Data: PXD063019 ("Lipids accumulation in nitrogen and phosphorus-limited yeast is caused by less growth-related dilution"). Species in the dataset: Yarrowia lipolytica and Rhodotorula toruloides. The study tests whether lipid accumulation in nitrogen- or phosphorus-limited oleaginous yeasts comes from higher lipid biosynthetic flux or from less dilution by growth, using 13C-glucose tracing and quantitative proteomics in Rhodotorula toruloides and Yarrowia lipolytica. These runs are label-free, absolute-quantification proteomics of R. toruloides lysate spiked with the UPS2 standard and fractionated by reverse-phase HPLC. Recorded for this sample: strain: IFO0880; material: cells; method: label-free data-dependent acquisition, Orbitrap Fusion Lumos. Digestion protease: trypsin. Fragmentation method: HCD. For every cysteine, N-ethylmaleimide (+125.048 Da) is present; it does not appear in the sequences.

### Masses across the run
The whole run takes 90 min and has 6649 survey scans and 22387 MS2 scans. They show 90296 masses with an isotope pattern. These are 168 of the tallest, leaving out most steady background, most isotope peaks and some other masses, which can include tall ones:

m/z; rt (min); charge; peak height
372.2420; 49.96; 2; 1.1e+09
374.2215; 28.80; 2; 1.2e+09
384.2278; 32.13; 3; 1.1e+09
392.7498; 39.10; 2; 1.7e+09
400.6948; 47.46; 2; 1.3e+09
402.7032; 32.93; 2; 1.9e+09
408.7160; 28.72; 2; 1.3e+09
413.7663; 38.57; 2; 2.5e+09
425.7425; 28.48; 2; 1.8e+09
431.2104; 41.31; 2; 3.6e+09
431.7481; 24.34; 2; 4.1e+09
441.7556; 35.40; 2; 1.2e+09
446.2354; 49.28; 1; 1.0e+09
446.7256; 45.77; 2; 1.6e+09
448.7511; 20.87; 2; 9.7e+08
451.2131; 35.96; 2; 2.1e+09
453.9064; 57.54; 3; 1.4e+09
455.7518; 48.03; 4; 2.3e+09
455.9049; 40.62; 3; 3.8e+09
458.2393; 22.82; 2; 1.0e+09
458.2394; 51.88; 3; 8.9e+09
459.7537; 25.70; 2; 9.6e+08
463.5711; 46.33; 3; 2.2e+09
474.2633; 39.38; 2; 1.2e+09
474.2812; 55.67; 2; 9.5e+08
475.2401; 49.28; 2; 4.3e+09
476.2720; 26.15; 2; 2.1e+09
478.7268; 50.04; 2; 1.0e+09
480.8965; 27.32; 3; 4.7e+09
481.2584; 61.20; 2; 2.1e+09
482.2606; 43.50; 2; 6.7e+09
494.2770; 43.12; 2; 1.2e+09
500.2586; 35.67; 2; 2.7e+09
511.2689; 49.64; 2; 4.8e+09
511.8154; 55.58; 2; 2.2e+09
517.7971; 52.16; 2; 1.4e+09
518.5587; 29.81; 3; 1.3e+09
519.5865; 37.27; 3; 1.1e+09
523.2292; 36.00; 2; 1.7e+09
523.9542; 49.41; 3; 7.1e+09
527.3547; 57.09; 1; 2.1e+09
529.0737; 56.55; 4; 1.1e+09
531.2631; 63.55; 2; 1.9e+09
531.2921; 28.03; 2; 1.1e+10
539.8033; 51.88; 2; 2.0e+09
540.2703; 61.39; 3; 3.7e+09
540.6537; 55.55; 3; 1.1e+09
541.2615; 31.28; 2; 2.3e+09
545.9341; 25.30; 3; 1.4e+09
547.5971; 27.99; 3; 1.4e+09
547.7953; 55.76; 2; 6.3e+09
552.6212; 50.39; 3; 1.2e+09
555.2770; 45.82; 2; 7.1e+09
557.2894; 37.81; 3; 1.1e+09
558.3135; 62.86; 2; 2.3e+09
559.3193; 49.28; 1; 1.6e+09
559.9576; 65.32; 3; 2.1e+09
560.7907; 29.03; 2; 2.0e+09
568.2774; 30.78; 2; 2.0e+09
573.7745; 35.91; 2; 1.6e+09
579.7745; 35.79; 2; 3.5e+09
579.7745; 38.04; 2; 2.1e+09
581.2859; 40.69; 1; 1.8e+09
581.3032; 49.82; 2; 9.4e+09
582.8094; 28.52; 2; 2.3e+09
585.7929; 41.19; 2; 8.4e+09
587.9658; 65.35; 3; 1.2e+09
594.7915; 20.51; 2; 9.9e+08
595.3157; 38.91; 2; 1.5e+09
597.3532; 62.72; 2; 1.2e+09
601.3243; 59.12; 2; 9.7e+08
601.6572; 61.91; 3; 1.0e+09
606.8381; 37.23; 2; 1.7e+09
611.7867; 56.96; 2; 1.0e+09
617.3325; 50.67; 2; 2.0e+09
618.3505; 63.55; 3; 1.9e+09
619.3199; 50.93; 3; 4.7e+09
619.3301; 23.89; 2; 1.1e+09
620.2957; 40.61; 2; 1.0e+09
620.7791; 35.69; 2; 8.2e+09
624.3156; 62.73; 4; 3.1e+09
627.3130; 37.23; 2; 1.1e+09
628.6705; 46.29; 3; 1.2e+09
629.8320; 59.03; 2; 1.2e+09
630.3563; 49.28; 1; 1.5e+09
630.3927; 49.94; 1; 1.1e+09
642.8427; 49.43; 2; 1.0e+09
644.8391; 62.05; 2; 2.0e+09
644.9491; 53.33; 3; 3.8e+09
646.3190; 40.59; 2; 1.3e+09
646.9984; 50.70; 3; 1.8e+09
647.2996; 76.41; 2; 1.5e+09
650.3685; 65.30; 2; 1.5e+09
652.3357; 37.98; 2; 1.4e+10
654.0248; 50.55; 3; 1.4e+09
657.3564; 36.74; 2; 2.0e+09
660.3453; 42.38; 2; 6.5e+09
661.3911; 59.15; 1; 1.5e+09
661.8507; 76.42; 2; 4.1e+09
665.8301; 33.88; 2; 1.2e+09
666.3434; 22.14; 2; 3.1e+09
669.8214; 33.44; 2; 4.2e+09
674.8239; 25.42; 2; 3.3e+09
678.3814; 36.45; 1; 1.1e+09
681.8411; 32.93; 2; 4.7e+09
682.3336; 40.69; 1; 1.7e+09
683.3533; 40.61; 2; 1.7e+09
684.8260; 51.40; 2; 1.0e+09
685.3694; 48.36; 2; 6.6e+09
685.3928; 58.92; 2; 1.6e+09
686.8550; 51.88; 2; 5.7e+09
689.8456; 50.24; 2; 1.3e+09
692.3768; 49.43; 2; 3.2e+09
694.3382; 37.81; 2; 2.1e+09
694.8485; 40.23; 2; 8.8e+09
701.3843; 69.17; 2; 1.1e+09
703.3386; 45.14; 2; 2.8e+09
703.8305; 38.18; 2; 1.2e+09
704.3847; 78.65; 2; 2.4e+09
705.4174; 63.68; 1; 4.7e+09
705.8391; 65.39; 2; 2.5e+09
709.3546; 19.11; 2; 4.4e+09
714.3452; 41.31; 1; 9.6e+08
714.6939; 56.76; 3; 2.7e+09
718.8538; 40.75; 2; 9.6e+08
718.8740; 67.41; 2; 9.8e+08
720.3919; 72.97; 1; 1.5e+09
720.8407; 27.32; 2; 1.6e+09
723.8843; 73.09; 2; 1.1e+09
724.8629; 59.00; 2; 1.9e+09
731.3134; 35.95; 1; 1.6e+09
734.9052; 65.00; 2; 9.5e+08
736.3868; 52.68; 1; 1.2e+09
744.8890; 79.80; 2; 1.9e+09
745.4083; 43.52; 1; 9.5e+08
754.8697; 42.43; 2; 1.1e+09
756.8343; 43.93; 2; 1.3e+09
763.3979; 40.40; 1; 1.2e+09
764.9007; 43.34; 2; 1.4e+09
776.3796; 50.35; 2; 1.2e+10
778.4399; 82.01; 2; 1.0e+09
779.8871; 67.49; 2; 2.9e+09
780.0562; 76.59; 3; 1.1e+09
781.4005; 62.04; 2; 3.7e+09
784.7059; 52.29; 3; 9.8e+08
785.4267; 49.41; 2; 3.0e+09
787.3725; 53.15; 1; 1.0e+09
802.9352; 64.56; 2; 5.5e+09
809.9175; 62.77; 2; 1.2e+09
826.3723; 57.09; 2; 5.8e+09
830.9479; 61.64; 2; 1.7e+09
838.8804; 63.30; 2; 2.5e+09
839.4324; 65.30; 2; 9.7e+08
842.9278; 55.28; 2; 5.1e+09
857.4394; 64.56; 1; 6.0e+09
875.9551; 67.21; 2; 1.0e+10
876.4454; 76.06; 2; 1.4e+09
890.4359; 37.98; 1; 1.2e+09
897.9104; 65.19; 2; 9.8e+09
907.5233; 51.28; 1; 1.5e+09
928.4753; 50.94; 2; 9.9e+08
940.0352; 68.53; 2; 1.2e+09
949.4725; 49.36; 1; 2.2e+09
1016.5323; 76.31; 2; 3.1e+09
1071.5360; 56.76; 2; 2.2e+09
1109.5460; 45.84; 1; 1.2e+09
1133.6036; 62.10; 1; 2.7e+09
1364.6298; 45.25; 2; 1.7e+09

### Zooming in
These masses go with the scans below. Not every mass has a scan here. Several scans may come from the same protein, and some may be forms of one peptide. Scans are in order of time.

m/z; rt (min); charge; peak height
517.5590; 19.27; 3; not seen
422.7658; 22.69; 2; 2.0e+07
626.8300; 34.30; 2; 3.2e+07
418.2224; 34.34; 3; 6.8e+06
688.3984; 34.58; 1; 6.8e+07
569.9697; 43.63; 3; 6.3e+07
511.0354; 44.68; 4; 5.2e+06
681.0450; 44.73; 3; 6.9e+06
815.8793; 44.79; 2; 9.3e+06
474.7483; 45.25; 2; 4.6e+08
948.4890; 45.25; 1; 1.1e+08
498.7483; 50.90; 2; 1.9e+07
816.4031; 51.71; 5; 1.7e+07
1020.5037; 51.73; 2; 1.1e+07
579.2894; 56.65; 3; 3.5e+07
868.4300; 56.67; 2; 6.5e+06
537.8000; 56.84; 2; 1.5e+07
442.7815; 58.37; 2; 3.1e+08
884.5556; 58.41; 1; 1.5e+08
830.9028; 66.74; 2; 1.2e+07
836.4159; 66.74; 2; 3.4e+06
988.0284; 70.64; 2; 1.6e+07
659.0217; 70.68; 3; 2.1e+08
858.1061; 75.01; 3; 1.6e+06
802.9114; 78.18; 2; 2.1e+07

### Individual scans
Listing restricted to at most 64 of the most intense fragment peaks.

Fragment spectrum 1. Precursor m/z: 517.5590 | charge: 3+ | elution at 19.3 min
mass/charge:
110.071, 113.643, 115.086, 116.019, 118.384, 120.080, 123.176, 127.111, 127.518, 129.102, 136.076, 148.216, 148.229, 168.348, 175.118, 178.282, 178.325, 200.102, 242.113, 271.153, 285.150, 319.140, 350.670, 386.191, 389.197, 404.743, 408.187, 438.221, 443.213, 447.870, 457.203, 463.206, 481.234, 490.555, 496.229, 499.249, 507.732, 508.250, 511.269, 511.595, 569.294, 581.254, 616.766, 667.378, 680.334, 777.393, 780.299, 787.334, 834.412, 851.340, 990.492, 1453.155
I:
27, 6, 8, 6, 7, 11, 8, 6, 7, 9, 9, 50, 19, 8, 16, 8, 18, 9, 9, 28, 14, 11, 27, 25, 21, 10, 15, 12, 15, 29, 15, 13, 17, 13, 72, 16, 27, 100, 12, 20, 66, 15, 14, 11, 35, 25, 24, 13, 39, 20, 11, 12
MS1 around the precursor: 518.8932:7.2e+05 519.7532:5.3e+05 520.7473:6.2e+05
Proposed peptide: FRQHMANEM[+15.9949]AHY, probability 99%
Interpreted peaks: 110.071 imm(H), 120.080 imm(F), 136.076 imm(Y), 285.150 b4++, 319.140 y2, 350.670 b5++, 386.191 b6++, 443.213 b7++, 496.229 precursor-CH4SO+++, 507.732 b8++, 569.294 b4, 581.254 b9++, 616.766 b10++, 780.299 y6, 787.334 y7-CH4SO, 851.340 y7

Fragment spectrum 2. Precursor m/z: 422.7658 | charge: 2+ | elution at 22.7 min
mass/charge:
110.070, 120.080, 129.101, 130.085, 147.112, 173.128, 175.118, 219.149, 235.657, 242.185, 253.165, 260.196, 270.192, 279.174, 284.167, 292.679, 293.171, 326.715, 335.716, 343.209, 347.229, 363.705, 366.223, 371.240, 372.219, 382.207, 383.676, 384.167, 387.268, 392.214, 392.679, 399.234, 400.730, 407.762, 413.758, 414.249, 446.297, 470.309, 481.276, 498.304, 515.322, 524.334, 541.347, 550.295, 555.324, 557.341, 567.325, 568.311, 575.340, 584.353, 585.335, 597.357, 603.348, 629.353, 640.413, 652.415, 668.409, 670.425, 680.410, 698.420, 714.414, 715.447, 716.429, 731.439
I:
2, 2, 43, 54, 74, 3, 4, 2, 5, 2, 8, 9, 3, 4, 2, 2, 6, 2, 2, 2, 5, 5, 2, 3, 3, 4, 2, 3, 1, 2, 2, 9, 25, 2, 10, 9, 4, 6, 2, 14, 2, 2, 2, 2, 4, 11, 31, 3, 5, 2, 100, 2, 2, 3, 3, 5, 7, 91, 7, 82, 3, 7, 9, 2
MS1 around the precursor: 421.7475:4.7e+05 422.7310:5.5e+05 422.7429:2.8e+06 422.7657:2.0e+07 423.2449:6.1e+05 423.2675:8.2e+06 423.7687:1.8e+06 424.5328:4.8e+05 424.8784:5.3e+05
Proposed peptide: IREVSIK, probability 99%
Interpreted peaks: 129.101 y1-H2O, 130.085 y1-NH3, 147.112 y1, 242.185 y2-H2O, 253.165 b2-NH3, 260.196 y2, 270.192 b2, 284.167 b5-H2O++, 293.171 b5++, 347.229 y3, 366.223 y6++, 371.240 a3, 382.207 b3-NH3, 399.234 b3, 413.758 precursor-H2O++, 414.249 precursor-NH3++, 446.297 y4, 470.309 a4, 481.276 b4-NH3, 498.304 b4, 557.341 a5, 567.325 b5-H2O, 568.311 b5-NH3, 575.340 y5, 585.335 b5, 670.425 a6, 680.410 b6-H2O, 698.420 b6, 714.414 y6-NH3, 731.439 y6

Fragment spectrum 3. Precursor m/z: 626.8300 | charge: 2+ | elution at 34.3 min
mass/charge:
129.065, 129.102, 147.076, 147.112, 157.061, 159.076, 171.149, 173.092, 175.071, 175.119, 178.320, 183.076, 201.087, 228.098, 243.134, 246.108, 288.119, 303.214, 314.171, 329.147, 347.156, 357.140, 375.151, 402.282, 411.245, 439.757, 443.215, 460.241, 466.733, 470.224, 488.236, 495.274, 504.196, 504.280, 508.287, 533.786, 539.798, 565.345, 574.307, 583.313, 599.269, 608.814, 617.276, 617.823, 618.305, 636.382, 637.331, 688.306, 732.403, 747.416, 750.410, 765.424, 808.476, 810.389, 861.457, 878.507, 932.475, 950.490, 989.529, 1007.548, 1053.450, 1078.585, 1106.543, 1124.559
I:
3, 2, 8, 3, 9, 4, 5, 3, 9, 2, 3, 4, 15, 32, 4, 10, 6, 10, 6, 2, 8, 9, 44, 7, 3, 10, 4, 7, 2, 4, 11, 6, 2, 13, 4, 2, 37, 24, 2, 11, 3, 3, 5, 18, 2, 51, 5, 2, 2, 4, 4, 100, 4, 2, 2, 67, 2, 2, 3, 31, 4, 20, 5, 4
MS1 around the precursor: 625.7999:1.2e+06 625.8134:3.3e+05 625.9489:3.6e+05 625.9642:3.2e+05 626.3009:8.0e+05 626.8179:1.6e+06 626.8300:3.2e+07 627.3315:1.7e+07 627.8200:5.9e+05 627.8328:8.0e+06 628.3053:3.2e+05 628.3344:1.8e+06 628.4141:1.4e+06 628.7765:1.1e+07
Proposed peptide: SSAEIEAYVRK, probability 99%
Interpreted peaks: 129.102 y1-H2O, 147.076 a2, 147.112 y1, 157.061 b2-H2O, 159.076 int(SA), 173.092 int(AE-CO), 175.071 b2, 183.076 int(AE-H2O), 201.087 int(AE), 228.098 b3-H2O, 243.134 int(EI), 246.108 b3, 288.119 int(SAE), 303.214 y2, 314.171 int(AEI), 347.156 a4, 357.140 b4-H2O, 375.151 b4, 402.282 y3, 439.757 y7++, 443.215 int(AEIE), 460.241 a5, 470.224 b5-H2O, 488.236 b5, 495.274 y8-H2O++, 504.280 y8++, 539.798 y9++, 565.345 y4, 574.307 y10-H2O++, 583.313 y10++, 599.269 b6-H2O, 617.276 b6, 617.823 precursor-H2O++, 636.382 y5, 747.416 y6-H2O, 765.424 y6, 878.507 y7, 1007.548 y8, 1078.585 y9, 1106.543 b10

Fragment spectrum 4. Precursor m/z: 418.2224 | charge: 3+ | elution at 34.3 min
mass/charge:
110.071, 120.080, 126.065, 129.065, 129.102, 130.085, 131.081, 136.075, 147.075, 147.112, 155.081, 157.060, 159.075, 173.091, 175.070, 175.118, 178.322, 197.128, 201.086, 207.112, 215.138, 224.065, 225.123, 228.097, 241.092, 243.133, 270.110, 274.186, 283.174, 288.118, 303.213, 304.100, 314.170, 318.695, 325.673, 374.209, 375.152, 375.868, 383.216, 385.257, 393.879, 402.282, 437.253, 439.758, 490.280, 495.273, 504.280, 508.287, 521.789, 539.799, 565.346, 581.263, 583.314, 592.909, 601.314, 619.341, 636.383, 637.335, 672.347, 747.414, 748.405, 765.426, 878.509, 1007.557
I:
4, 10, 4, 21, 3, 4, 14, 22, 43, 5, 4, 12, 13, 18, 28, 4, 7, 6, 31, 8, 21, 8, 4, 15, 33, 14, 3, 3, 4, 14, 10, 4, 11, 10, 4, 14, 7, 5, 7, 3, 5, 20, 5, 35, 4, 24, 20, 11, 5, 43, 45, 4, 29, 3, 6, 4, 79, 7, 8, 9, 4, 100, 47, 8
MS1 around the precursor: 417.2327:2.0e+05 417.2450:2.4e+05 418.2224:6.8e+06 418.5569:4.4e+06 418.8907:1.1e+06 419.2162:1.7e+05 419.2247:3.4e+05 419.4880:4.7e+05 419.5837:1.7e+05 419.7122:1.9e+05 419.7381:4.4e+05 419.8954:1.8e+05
The same neutral mass as scan 3, at another charge and at about the same time. Shared peaks include that scan's y5, y6, y7, y7++, y8, y8++, y9++ and y10++.
Proposed peptide: SSAEIEAYVRK, probability 99%
Interpreted peaks: 129.102 y1-H2O, 130.085 y1-NH3, 131.081 int(SA-CO), 136.075 imm(Y), 147.075 a2, 147.112 y1, 157.060 b2-H2O, 159.075 int(SA), 173.091 int(AE-CO), 175.070 b2, 201.086 int(AE), 215.138 int(EI-CO), 225.123 int(EI-H2O), 228.097 b3-H2O, 243.133 int(EI), 270.110 int(SAE-H2O), 283.174 y4++, 288.118 int(SAE), 303.213 y2, 314.170 int(AEI), 318.695 y5++, 374.209 y6-H2O++, 375.152 b4, 383.216 y6++, 385.257 y3-NH3, 402.282 y3, 439.758 y7++, 490.280 int(AYVR), 495.273 y8-H2O++, 504.280 y8++, 539.799 y9++, 565.346 y4, 583.314 y10++, 636.383 y5, 747.414 y6-H2O, 748.405 y6-NH3, 765.426 y6, 878.509 y7, 1007.557 y8

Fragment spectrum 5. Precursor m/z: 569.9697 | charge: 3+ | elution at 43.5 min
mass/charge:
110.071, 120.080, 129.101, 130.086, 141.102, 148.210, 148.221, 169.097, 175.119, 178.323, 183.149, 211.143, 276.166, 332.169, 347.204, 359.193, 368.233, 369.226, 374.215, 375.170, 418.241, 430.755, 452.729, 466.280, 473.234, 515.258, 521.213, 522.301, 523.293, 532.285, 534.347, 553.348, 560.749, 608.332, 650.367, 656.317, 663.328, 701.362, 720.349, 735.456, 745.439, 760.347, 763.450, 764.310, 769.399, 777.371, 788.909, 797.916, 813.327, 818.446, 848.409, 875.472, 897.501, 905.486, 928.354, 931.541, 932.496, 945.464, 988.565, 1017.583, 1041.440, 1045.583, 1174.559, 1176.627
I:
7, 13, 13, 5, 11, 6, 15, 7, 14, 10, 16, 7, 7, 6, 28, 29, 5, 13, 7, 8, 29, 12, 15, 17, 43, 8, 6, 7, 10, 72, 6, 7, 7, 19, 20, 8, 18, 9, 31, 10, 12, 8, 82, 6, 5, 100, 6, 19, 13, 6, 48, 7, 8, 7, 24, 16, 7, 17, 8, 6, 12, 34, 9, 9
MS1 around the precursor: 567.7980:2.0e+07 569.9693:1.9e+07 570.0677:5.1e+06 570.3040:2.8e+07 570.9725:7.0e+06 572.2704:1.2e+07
Proposed peptide: IGIIHTGAPAGGMNAATR, probability 99%
Interpreted peaks: 110.071 imm(H), 141.102 int(AP-CO), 169.097 int(AP), 175.119 y1, 276.166 y2, 332.169 y6++, 347.204 y3, 418.241 y4, 430.755 b9++, 466.280 b10++, 473.234 y10++, 515.258 y5-NH3, 523.293 b12++, 532.285 y5, 534.347 b5, 656.317 y14++, 663.328 y6, 720.349 y7, 735.456 a8, 745.439 b8-H2O, 760.347 y8-NH3, 763.450 b8, 769.399 y16++, 777.371 y8, 788.909 y17-H2O++, 797.916 y17++, 848.409 y9, 931.541 b10, 945.464 y10, 988.565 b11, 1017.583 a12, 1045.583 b12, 1174.559 y13, 1176.627 b13

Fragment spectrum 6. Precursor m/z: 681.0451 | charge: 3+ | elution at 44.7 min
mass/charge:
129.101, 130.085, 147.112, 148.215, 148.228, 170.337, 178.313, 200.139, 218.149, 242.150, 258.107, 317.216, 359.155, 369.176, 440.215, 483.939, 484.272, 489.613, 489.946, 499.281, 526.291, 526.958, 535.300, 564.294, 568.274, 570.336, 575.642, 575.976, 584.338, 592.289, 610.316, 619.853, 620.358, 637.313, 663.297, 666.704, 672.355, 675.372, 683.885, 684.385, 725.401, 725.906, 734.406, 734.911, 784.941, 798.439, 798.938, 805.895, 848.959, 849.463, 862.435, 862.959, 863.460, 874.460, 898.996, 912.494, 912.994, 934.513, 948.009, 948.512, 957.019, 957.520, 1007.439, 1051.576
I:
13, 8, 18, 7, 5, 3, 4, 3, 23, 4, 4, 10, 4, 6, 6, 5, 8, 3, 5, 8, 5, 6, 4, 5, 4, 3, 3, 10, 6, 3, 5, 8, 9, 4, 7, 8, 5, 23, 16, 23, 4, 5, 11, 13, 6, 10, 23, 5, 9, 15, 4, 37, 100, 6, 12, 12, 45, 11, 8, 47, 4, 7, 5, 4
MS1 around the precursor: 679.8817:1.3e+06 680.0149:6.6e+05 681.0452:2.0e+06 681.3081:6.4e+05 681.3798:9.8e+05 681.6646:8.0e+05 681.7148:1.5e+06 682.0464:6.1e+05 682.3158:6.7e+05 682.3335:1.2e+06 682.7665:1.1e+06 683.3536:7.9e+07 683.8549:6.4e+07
Proposed peptide: ITRRPLMEAVAQTQEVAK, probability 99%
Interpreted peaks: 129.101 y1-H2O, 130.085 y1-NH3, 147.112 y1, 200.139 y2-H2O, 218.149 y2, 242.150 int(AVA), 317.216 y3, 359.155 int(TQE), 499.281 b8++, 526.291 b9-NH3++, 584.338 b10++, 619.853 b11++, 620.358 b11++ M+1, 675.372 y6, 683.885 b12++, 684.385 b12++ M+1, 725.401 b13-H2O++, 725.906 b13-NH3++, 734.406 b13++, 734.911 b13++ M+1, 798.439 b14++, 862.959 b15++, 874.460 y8, 912.494 b16++, 948.009 b17++, 1051.576 b9-NH3

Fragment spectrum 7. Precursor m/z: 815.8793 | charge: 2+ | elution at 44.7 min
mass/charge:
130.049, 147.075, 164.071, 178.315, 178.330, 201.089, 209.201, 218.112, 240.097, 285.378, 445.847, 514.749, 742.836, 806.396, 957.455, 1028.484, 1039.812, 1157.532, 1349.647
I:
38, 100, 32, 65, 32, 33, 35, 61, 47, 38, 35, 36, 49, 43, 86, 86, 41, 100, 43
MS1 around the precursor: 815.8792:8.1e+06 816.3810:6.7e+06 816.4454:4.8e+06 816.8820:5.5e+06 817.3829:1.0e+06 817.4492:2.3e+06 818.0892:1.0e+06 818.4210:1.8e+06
Proposed peptide: GM[+15.9949]YHPLLEAEQQAQ, probability 90%
Interpreted peaks: 130.049 y1-NH3, 147.075 y1, 201.089 y2-NH3, 218.112 y2, 514.749 b9++, 742.836 b13++, 957.455 b8, 1028.484 b9, 1157.532 b10, 1349.647 b12-CH4SO

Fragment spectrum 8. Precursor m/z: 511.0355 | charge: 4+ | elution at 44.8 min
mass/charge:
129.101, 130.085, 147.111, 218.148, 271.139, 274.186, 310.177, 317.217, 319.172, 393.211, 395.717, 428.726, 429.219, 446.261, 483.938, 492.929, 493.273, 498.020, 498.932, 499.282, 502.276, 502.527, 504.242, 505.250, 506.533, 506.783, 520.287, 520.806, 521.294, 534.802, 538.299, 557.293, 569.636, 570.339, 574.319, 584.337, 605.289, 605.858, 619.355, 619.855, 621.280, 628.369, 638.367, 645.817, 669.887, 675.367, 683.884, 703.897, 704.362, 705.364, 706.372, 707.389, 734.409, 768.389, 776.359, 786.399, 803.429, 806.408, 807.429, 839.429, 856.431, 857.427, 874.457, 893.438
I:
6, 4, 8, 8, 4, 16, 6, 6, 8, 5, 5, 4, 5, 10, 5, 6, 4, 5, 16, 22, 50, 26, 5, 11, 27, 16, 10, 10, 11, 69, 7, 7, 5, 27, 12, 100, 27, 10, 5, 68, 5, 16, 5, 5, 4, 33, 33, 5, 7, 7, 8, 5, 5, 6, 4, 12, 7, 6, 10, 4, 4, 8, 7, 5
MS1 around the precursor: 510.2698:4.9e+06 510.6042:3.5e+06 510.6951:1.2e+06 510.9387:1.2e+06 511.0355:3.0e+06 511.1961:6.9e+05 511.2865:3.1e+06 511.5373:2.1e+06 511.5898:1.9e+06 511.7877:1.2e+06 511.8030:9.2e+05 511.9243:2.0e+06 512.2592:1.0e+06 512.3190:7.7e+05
The same neutral mass as scan 6, in a different charge state and at about the same time. Recurring here: scan 6's b11++, b12++, b13++, y1, y2, y3, y6 and y8.
Proposed peptide: ITRRPLMEAVAQTQEVAK, probability 99%
Interpreted peaks: 129.101 y1-H2O, 130.085 y1-NH3, 147.111 y1, 218.148 y2, 317.217 y3, 393.211 y7-H2O++, 428.726 y8-H2O++, 429.219 y8-NH3++, 446.261 y4, 499.282 b8++, 506.533 precursor-H2O++++, 506.783 precursor-NH3++++, 534.802 b9++, 557.293 y5-NH3, 574.319 y5, 584.337 b10++, 619.855 b11++, 675.367 y6, 683.884 b12++, 734.409 b13++, 786.399 y7-NH3, 803.429 y7, 874.457 y8

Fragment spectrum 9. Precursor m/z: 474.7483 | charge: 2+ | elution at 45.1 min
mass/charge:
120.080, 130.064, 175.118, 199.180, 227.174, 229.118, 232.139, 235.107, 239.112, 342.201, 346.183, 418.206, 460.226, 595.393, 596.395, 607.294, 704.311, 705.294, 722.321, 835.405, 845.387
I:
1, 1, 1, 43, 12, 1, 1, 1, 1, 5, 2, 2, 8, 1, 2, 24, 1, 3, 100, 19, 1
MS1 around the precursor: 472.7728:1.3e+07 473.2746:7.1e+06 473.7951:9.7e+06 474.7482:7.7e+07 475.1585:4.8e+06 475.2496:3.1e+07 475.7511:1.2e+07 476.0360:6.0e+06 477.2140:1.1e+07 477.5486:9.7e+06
Proposed peptide: LLDFNNGR, probability 99%
Interpreted peaks: 120.080 imm(F), 175.118 y1, 199.180 a2, 227.174 b2, 229.118 int(LD), 232.139 y2, 342.201 b3, 346.183 y3, 418.206 y7++, 460.226 y4, 607.294 y5, 704.311 y6-H2O, 705.294 y6-NH3, 722.321 y6, 835.405 y7

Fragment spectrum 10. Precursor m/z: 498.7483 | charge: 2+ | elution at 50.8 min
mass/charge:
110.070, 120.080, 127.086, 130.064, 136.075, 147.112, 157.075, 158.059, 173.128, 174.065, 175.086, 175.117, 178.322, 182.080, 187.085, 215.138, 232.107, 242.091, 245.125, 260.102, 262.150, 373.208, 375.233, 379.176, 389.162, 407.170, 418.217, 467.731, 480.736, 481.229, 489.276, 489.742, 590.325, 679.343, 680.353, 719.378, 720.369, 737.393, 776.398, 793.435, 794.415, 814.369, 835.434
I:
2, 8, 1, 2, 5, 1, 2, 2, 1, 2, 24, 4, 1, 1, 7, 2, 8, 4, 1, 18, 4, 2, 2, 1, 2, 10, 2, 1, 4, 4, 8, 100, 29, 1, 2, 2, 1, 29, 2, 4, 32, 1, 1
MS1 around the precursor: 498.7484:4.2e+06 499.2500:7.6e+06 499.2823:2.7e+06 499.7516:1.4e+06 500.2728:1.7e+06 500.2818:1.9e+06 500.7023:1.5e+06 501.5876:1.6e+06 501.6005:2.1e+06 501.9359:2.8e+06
Proposed peptide: W[+15.9949]GFTNLSR, probability 90%
Interpreted peaks: 120.080 imm(F), 175.086 a1, 175.117 y1, 232.107 a2, 242.091 b2-H2O, 245.125 y2-NH3, 260.102 b2, 262.150 y2, 375.233 y3, 379.176 a3, 389.162 b3-H2O, 407.170 b3, 489.276 y4, 489.742 precursor-H2O++, 590.325 y5, 719.378 y6-H2O, 720.369 y6-NH3, 737.393 y6, 776.398 y7-H2O, 794.415 y7

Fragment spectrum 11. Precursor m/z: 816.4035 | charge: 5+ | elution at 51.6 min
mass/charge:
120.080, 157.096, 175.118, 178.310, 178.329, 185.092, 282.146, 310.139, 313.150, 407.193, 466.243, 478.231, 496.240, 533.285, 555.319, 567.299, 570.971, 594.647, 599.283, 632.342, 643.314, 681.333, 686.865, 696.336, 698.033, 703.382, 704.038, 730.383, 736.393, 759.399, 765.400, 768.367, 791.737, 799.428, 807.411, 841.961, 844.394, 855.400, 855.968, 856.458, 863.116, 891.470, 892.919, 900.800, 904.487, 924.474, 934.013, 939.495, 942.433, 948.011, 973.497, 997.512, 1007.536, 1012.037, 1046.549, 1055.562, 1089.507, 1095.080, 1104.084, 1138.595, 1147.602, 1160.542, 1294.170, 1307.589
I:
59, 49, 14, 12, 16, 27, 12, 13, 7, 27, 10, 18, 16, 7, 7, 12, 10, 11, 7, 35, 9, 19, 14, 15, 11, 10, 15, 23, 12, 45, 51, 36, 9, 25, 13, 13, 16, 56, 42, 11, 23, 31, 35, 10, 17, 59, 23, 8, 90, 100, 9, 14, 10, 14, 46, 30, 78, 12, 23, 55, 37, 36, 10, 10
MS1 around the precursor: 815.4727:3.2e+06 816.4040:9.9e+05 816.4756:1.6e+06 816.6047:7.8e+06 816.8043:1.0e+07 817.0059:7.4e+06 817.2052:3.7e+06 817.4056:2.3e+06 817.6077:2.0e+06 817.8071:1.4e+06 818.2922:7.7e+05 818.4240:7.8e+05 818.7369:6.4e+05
Proposed peptide: SPPPLQHPRPQHPPSQIPSQSPPPDAFAFSSSNTYQR, probability 99%
Interpreted peaks: 120.080 imm(F), 157.096 a2, 175.118 y1, 185.092 b2, 282.146 b3, 310.139 int(PPD), 313.150 int(PSQ), 407.193 int(PPPD), 466.243 y3, 478.231 int(PPPDA), 567.299 y4, 594.647 b16+++, 599.283 int(PPDAFA), 632.342 b17+++, 681.333 y5, 686.865 b12++, 736.393 b20+++, 765.400 b21+++, 768.367 y6, 844.394 y15++, 855.400 y7, 891.470 b16++, 892.919 y16++, 900.800 b25+++, 924.474 b26+++, 939.495 b17-NH3++, 942.433 y8, 948.011 b17++, 973.497 b27+++, 1089.507 y9, 1095.080 b20-H2O++, 1104.084 b20++, 1138.595 b21-H2O++, 1147.602 b21++, 1160.542 y10

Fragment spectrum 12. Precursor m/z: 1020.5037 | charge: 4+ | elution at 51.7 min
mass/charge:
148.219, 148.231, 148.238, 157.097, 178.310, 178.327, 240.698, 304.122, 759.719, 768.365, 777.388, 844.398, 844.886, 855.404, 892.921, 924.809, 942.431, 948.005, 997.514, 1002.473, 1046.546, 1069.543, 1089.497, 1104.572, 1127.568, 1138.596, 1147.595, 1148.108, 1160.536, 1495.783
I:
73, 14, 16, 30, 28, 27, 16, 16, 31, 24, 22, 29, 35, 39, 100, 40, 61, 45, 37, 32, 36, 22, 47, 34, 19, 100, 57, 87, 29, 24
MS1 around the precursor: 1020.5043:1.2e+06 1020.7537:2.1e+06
Proposed peptide: SPPPLQHPRPQHPPSQIPSQSPPPDAFAFSSSNTYQR at M+1, probability 60%
Interpreted peaks: 157.097 a2, 768.365 y6, 844.398 y15++, 855.404 y7, 892.921 y16++, 942.431 y8, 948.005 b17++, 1089.497 y9, 1138.596 b21-H2O++, 1147.595 b21++, 1160.536 y10

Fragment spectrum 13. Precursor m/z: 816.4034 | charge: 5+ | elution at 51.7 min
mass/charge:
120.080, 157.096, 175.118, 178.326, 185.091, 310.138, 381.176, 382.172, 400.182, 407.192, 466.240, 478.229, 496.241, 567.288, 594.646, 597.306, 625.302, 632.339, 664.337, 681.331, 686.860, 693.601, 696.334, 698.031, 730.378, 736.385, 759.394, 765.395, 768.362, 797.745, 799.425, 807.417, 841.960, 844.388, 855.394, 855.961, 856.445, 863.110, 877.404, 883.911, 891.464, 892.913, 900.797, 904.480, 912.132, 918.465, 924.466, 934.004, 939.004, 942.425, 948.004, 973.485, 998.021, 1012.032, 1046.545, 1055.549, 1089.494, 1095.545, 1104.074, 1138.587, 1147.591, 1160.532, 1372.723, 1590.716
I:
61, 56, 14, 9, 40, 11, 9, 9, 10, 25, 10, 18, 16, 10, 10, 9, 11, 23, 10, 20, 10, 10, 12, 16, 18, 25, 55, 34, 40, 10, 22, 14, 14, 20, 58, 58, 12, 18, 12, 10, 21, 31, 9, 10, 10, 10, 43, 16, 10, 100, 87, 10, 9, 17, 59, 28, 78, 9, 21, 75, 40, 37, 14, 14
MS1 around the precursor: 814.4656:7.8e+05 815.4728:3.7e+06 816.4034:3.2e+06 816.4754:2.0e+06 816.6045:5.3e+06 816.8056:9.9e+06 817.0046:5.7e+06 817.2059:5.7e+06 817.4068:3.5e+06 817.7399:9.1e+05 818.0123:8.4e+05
The same precursor as scan 11 and at about the same time. Shared peaks include scan 11's y5, y6, y7, y8, y9, y10, y15++ and y16++.
Proposed peptide: SPPPLQHPRPQHPPSQIPSQSPPPDAFAFSSSNTYQR, probability 99%
Interpreted peaks: 120.080 imm(F), 157.096 a2, 175.118 y1, 185.091 b2, 310.138 int(PPD), 381.176 int(PPDA), 400.182 int(PSQS), 407.192 int(PPPD), 466.240 y3, 478.229 int(PPPDA), 567.288 y4, 594.646 b16+++, 632.339 b17+++, 681.331 y5, 686.860 b12++, 736.385 b20+++, 765.395 b21+++, 768.362 y6, 797.745 b22+++, 844.388 y15++, 855.394 y7, 883.911 y16-H2O++, 891.464 b16++, 892.913 y16++, 900.797 b25+++, 924.466 b26+++, 939.004 b17-H2O++, 942.425 y8, 948.004 b17++, 973.485 b27+++, 1089.494 y9, 1104.074 b20++, 1138.587 b21-H2O++, 1147.591 b21++, 1160.532 y10, 1372.723 b12, 1590.716 y14

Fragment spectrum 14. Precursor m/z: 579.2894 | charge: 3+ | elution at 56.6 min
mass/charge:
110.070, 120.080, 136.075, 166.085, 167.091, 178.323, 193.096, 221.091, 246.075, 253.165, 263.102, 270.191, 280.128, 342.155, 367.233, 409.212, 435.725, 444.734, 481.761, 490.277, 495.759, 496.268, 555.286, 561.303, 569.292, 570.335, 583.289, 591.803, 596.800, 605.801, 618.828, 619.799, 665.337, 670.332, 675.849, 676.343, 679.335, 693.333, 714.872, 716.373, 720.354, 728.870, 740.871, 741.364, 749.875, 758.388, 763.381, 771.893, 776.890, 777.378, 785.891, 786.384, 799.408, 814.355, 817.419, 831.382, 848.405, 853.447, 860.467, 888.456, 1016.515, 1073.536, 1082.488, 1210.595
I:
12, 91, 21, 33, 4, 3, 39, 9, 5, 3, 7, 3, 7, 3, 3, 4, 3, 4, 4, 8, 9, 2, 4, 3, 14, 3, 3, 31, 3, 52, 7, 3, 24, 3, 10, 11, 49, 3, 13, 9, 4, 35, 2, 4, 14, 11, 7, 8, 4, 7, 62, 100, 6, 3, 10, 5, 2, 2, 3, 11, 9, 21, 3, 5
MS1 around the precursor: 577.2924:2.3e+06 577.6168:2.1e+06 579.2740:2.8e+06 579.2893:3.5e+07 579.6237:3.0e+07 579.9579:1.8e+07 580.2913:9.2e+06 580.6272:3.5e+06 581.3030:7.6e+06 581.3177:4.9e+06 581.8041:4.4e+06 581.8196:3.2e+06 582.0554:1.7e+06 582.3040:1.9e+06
Proposed peptide: GYLRPETAQGHFVNF, probability 99%
Interpreted peaks: 110.070 imm(H), 120.080 imm(F), 136.075 imm(Y), 166.085 y1, 167.091 y1 M+1, 193.096 a2, 221.091 b2, 263.102 y2-NH3, 270.191 int(LR), 280.128 y2, 342.155 int(GHF), 409.212 b7++, 435.725 b8-H2O++, 444.734 b8++, 490.277 b4, 596.800 b11-H2O++, 605.801 b11++, 670.332 b12-H2O++, 679.335 b12++, 693.333 y12-NH3++, 716.373 b6, 728.870 b13++, 749.875 y13-NH3++, 758.388 y13++, 776.890 b14-H2O++, 777.378 b14-NH3++, 785.891 b14++, 799.408 b7-H2O, 817.419 b7, 831.382 y7-NH3, 848.405 y7, 860.467 a8, 888.456 b8, 1016.515 b9, 1073.536 b10, 1210.595 b11

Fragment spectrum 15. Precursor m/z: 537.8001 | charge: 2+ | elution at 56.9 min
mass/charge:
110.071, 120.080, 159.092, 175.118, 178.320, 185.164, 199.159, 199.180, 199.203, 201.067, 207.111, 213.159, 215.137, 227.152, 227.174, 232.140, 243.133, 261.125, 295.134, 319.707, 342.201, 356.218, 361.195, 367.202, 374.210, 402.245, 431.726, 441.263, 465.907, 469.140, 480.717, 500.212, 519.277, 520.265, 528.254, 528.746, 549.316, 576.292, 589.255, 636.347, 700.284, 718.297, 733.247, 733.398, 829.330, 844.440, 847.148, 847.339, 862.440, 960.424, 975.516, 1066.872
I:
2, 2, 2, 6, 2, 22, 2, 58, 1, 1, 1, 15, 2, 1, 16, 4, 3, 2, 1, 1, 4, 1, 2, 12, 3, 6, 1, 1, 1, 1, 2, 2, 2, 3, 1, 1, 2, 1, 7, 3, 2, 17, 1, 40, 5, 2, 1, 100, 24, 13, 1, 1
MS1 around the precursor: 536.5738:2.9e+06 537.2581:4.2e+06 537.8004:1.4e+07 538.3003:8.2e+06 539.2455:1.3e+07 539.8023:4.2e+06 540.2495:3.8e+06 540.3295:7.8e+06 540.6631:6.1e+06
Proposed peptide: VIEPSFGIGR, probability 99%
Interpreted peaks: 120.080 imm(F), 175.118 y1, 185.164 a2, 213.159 b2, 232.140 y2, 342.201 b3, 367.202 y7++, 402.245 y4, 431.726 y8++, 549.316 y5, 636.347 y6, 733.398 y7, 844.440 y8-H2O, 862.440 y8, 975.516 y9

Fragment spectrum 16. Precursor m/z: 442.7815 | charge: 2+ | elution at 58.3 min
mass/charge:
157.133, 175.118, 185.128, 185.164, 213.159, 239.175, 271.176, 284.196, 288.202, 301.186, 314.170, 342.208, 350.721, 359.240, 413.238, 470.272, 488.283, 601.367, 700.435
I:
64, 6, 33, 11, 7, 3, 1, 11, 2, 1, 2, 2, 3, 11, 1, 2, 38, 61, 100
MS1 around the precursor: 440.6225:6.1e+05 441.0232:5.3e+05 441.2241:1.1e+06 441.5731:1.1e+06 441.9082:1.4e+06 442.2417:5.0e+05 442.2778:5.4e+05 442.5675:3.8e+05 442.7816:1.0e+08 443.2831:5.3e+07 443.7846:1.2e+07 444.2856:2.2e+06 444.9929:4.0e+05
Proposed peptide: AIVLEALR, probability 99%
Interpreted peaks: 157.133 a2, 175.118 y1, 185.128 b2, 185.164 int(IV-CO), 213.159 int(IV), 271.176 y2-NH3, 284.196 b3, 288.202 y2, 301.186 y5++, 314.170 int(LEA), 350.721 y6++, 359.240 y3, 413.238 int(VLEA), 470.272 y4-H2O, 488.283 y4, 601.367 y5, 700.435 y6

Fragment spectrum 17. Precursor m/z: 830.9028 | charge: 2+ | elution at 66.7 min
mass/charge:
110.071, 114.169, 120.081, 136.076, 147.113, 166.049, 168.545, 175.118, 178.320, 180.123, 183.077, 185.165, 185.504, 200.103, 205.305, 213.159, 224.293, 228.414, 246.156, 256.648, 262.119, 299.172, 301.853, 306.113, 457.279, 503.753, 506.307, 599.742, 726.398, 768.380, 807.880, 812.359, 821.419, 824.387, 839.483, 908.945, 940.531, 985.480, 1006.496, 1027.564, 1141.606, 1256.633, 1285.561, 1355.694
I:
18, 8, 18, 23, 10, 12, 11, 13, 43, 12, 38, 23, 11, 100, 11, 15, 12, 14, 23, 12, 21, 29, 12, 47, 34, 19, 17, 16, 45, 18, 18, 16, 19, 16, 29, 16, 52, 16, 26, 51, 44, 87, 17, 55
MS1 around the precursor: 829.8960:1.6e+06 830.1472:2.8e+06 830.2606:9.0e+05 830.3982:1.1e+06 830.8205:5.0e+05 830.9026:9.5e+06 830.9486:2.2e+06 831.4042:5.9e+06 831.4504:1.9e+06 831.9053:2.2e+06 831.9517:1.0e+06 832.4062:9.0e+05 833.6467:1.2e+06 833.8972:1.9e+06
Proposed peptide: TGM[+15.9949]VDNSTLGYFIAR, probability 99%
Interpreted peaks: 120.081 imm(F), 136.076 imm(Y), 175.118 y1, 246.156 y2, 306.113 b3, 506.307 y4, 726.398 y6, 839.483 y7, 940.531 y8, 1027.564 y9, 1141.606 y10, 1256.633 y11, 1285.561 b12-NH3, 1355.694 y12

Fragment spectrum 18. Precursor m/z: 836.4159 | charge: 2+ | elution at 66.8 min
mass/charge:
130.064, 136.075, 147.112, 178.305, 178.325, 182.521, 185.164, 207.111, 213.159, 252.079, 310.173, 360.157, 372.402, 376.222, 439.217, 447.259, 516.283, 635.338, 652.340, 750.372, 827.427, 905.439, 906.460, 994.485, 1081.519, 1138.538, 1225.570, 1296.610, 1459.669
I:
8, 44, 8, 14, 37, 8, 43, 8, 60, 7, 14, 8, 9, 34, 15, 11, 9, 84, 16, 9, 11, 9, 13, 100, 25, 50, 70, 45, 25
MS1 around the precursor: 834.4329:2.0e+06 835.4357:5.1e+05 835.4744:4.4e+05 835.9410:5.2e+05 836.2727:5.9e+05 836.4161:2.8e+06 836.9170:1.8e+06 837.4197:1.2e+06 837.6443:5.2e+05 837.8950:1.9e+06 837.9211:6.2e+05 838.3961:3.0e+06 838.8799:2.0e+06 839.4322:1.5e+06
Proposed peptide: VLYASGSPFDPVEYK, probability 99%
Interpreted peaks: 136.075 imm(Y), 147.112 y1, 185.164 a2, 213.159 b2, 310.173 y2, 360.157 int(PFD), 376.222 b3, 439.217 y3, 447.259 b4, 516.283 b5-H2O, 635.338 y5, 994.485 y8, 1081.519 y9, 1138.538 y10, 1225.570 y11, 1296.610 y12, 1459.669 y13

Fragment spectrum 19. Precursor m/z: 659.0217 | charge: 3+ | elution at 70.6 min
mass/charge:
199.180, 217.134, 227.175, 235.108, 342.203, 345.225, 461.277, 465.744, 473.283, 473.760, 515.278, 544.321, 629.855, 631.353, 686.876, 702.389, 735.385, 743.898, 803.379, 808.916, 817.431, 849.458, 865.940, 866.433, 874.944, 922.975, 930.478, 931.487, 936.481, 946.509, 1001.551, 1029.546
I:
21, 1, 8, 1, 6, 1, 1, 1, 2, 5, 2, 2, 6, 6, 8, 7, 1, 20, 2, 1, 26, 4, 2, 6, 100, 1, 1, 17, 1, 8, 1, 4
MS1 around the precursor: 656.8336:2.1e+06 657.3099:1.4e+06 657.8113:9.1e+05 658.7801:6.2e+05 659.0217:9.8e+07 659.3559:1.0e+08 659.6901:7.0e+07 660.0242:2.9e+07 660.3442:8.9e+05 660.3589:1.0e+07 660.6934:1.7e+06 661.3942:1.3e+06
Relative to scan 9, the neutral mass is about 1026.56 Da heavier. The peaks in common include that scan's b2 and b3. Moved by the same mass, divided by the ion's charge: scan 9's y7++ to 931.487 (y17++ here).
Proposed peptide: LLDFNNGRVPFASAQIGR, probability 99%
Interpreted peaks: 199.180 a2, 227.175 b2, 342.203 b3, 345.225 y3, 465.744 b8++, 473.283 y4, 473.760 y9++, 515.278 b9++, 544.321 y5, 629.855 y12++, 631.353 y6, 686.876 y13++, 702.389 y7, 735.385 y14-NH3++, 743.898 y14++, 808.916 y15-NH3++, 817.431 y15++, 849.458 y8, 865.940 y16-H2O++, 866.433 y16-NH3++, 874.944 y16++, 922.975 y17-NH3++, 930.478 b8, 931.487 y17++, 946.509 y9, 1001.551 a9, 1029.546 b9

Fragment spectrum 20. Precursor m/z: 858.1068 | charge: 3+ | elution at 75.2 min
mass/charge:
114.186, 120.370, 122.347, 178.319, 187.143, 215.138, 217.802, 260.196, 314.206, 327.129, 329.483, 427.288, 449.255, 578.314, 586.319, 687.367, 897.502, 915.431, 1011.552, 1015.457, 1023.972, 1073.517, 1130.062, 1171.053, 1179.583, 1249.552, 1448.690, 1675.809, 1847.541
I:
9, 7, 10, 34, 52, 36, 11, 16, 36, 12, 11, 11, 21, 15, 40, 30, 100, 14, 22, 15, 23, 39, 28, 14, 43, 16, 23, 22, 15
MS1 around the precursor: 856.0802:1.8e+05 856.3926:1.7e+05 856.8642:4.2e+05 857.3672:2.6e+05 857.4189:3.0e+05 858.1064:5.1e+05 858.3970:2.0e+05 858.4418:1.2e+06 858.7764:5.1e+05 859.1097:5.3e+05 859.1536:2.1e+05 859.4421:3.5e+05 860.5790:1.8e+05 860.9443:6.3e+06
Proposed peptide: TIVIVAEGAHDCNLNPITPNDIK, probability 90%
Interpreted peaks: 187.143 a2, 215.138 b2, 260.196 y2, 314.206 b3, 327.129 int(PND), 427.288 b4, 449.255 y8++, 586.319 y5, 687.367 y6, 897.502 y8, 915.431 y16-NH3++, 1011.552 y9, 1015.457 y18-NH3++, 1023.972 y18++, 1073.517 y19++, 1130.062 y20++, 1179.583 y21++, 1448.690 b13, 1675.809 b15

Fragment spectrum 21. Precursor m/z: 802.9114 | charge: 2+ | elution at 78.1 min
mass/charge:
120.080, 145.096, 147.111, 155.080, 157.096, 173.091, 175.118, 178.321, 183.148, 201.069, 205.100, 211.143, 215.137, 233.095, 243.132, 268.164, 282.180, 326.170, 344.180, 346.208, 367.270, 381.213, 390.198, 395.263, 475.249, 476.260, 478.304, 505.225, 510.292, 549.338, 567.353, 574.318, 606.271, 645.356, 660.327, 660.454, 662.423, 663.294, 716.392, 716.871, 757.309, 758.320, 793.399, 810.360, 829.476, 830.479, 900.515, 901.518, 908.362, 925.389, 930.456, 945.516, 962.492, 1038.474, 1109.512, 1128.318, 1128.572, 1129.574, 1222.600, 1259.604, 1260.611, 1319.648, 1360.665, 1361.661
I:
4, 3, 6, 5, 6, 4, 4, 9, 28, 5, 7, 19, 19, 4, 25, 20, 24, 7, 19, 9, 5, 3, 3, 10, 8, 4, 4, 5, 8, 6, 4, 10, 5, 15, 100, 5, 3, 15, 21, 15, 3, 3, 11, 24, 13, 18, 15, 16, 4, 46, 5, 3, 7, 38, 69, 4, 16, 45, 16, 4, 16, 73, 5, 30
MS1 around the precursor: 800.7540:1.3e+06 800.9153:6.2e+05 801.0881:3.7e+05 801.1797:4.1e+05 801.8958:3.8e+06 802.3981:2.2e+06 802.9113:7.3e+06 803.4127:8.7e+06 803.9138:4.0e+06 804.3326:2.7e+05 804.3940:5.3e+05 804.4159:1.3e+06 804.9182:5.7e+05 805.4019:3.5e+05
Proposed peptide: ATLPIAIDFGTDNEK, probability 99%
Interpreted peaks: 120.080 imm(F), 145.096 a2, 147.111 y1, 155.080 b2-H2O, 173.091 b2, 183.148 int(LP-CO), 211.143 int(LP), 215.137 int(TL), 268.164 b3-H2O, 282.180 int(PIA), 390.198 y3, 395.263 int(LPIA), 478.304 b5-H2O, 505.225 y4, 510.292 int(PIAID), 549.338 b6-H2O, 567.353 b6, 606.271 y5, 660.327 y12++, 662.423 b7-H2O, 663.294 y6, 716.871 y13++, 810.360 y7, 908.362 y8-NH3, 925.389 y8, 1038.474 y9, 1109.512 y10, 1222.600 y11, 1319.648 y12
Another precursor seems to contribute: LETMCALAAVEGAAK, 2+, precursor 801.90. Ions: 243.132 b2, 344.180 b3, 346.208 y4, 475.249 y5, 574.318 y6, 645.356 y7, 716.392 y8, 829.476 y9, 900.515 y10, 1128.572 y11, 1259.604 y12, 1360.665 y13

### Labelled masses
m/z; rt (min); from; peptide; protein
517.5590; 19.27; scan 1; FRQHMANEM[+15.9949]AHY; glycine--tRNA ligase (A0A2T0A7F7)
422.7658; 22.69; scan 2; IREVSIK; Malic enzyme (A0A2T0ACK8)
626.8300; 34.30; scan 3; SSAEIEAYVRK; Malic enzyme (A0A2T0ACK8)
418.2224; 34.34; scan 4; SSAEIEAYVRK; Malic enzyme (A0A2T0ACK8)
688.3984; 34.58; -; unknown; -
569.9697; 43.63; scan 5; IGIIHTGAPAGGMNAATR; ATP-dependent 6-phosphofructokinase (A0A061AT57)
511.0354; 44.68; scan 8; ITRRPLMEAVAQTQEVAK; ATP-dependent 6-phosphofructokinase (A0A061AT57)
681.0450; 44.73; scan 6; ITRRPLMEAVAQTQEVAK; ATP-dependent 6-phosphofructokinase (A0A061AT57)
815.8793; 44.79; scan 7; GM[+15.9949]YHPLLEAEQQAQ; Malic enzyme (A0A2T0ACK8)
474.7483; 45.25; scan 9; LLDFNNGR; glycine--tRNA ligase (A0A2T0A7F7)
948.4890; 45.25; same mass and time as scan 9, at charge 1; LLDFNNGR; glycine--tRNA ligase (A0A2T0A7F7)
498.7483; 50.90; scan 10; W[+15.9949]GFTNLSR; Uncharacterized protein (A0A0K3C9G5)
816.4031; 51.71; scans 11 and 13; SPPPLQHPRPQHPPSQIPSQSPPPDAFAFSSSNTYQR; RHTO0S01e04236g1_1 (A0A061ALP0)
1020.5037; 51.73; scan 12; SPPPLQHPRPQHPPSQIPSQSPPPDAFAFSSSNTYQR at M+1 (uncertain); RHTO0S01e04236g1_1 (A0A061ALP0), if the peptide is right
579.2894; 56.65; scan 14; GYLRPETAQGHFVNF; glycine--tRNA ligase (A0A2T0A7F7)
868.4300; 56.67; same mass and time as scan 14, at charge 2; GYLRPETAQGHFVNF; glycine--tRNA ligase (A0A2T0A7F7)
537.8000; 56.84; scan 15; VIEPSFGIGR; glycine--tRNA ligase (A0A2T0A7F7)
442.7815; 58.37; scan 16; AIVLEALR; Uncharacterized protein (A0A0K3C9G5)
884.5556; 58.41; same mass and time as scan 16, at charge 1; AIVLEALR; Uncharacterized protein (A0A0K3C9G5)
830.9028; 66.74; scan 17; TGM[+15.9949]VDNSTLGYFIAR; glycine--tRNA ligase (A0A2T0A7F7)
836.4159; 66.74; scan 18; VLYASGSPFDPVEYK; Malic enzyme (A0A2T0ACK8)
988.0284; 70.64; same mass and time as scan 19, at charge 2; LLDFNNGRVPFASAQIGR; glycine--tRNA ligase (A0A2T0A7F7)
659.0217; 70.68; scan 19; LLDFNNGRVPFASAQIGR; glycine--tRNA ligase (A0A2T0A7F7)
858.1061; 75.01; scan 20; TIVIVAEGAHDCNLNPITPNDIK; ATP-dependent 6-phosphofructokinase (A0A061AT57)
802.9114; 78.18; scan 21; ATLPIAIDFGTDNEK; Malic enzyme (A0A2T0ACK8)

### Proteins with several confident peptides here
- Scans 1, 9, 14, 15, 17 and 19: 6 peptides of glycine--tRNA ligase (AAT19DRAFT_15504, A0A2T0A7F7). These scans cover residues 292-306, 309-326, 397-411, 428-439 and 573-582 of its 729 residues.
- Scans 2, 3, 4, 7, 18 and 21: 5 peptides of Malic enzyme (AAT19DRAFT_12761, A0A2T0ACK8). These scans cover residues 170-184, 435-449, 512-518 and 542-566 of its 566 residues.
- Scans 5, 6, 8 and 20: 3 peptides of ATP-dependent 6-phosphofructokinase (RHTO0S_03e10418g, A0A061AT57). These scans cover residues 353-375, 438-455 and 500-517 of its 871 residues.
- Scans 10 and 16: 2 peptides of Uncharacterized protein (FGENESH: predicted gene_2.205, A0A0K3C9G5). These scans cover residues 149-156 and 174-181 of its 219 residues.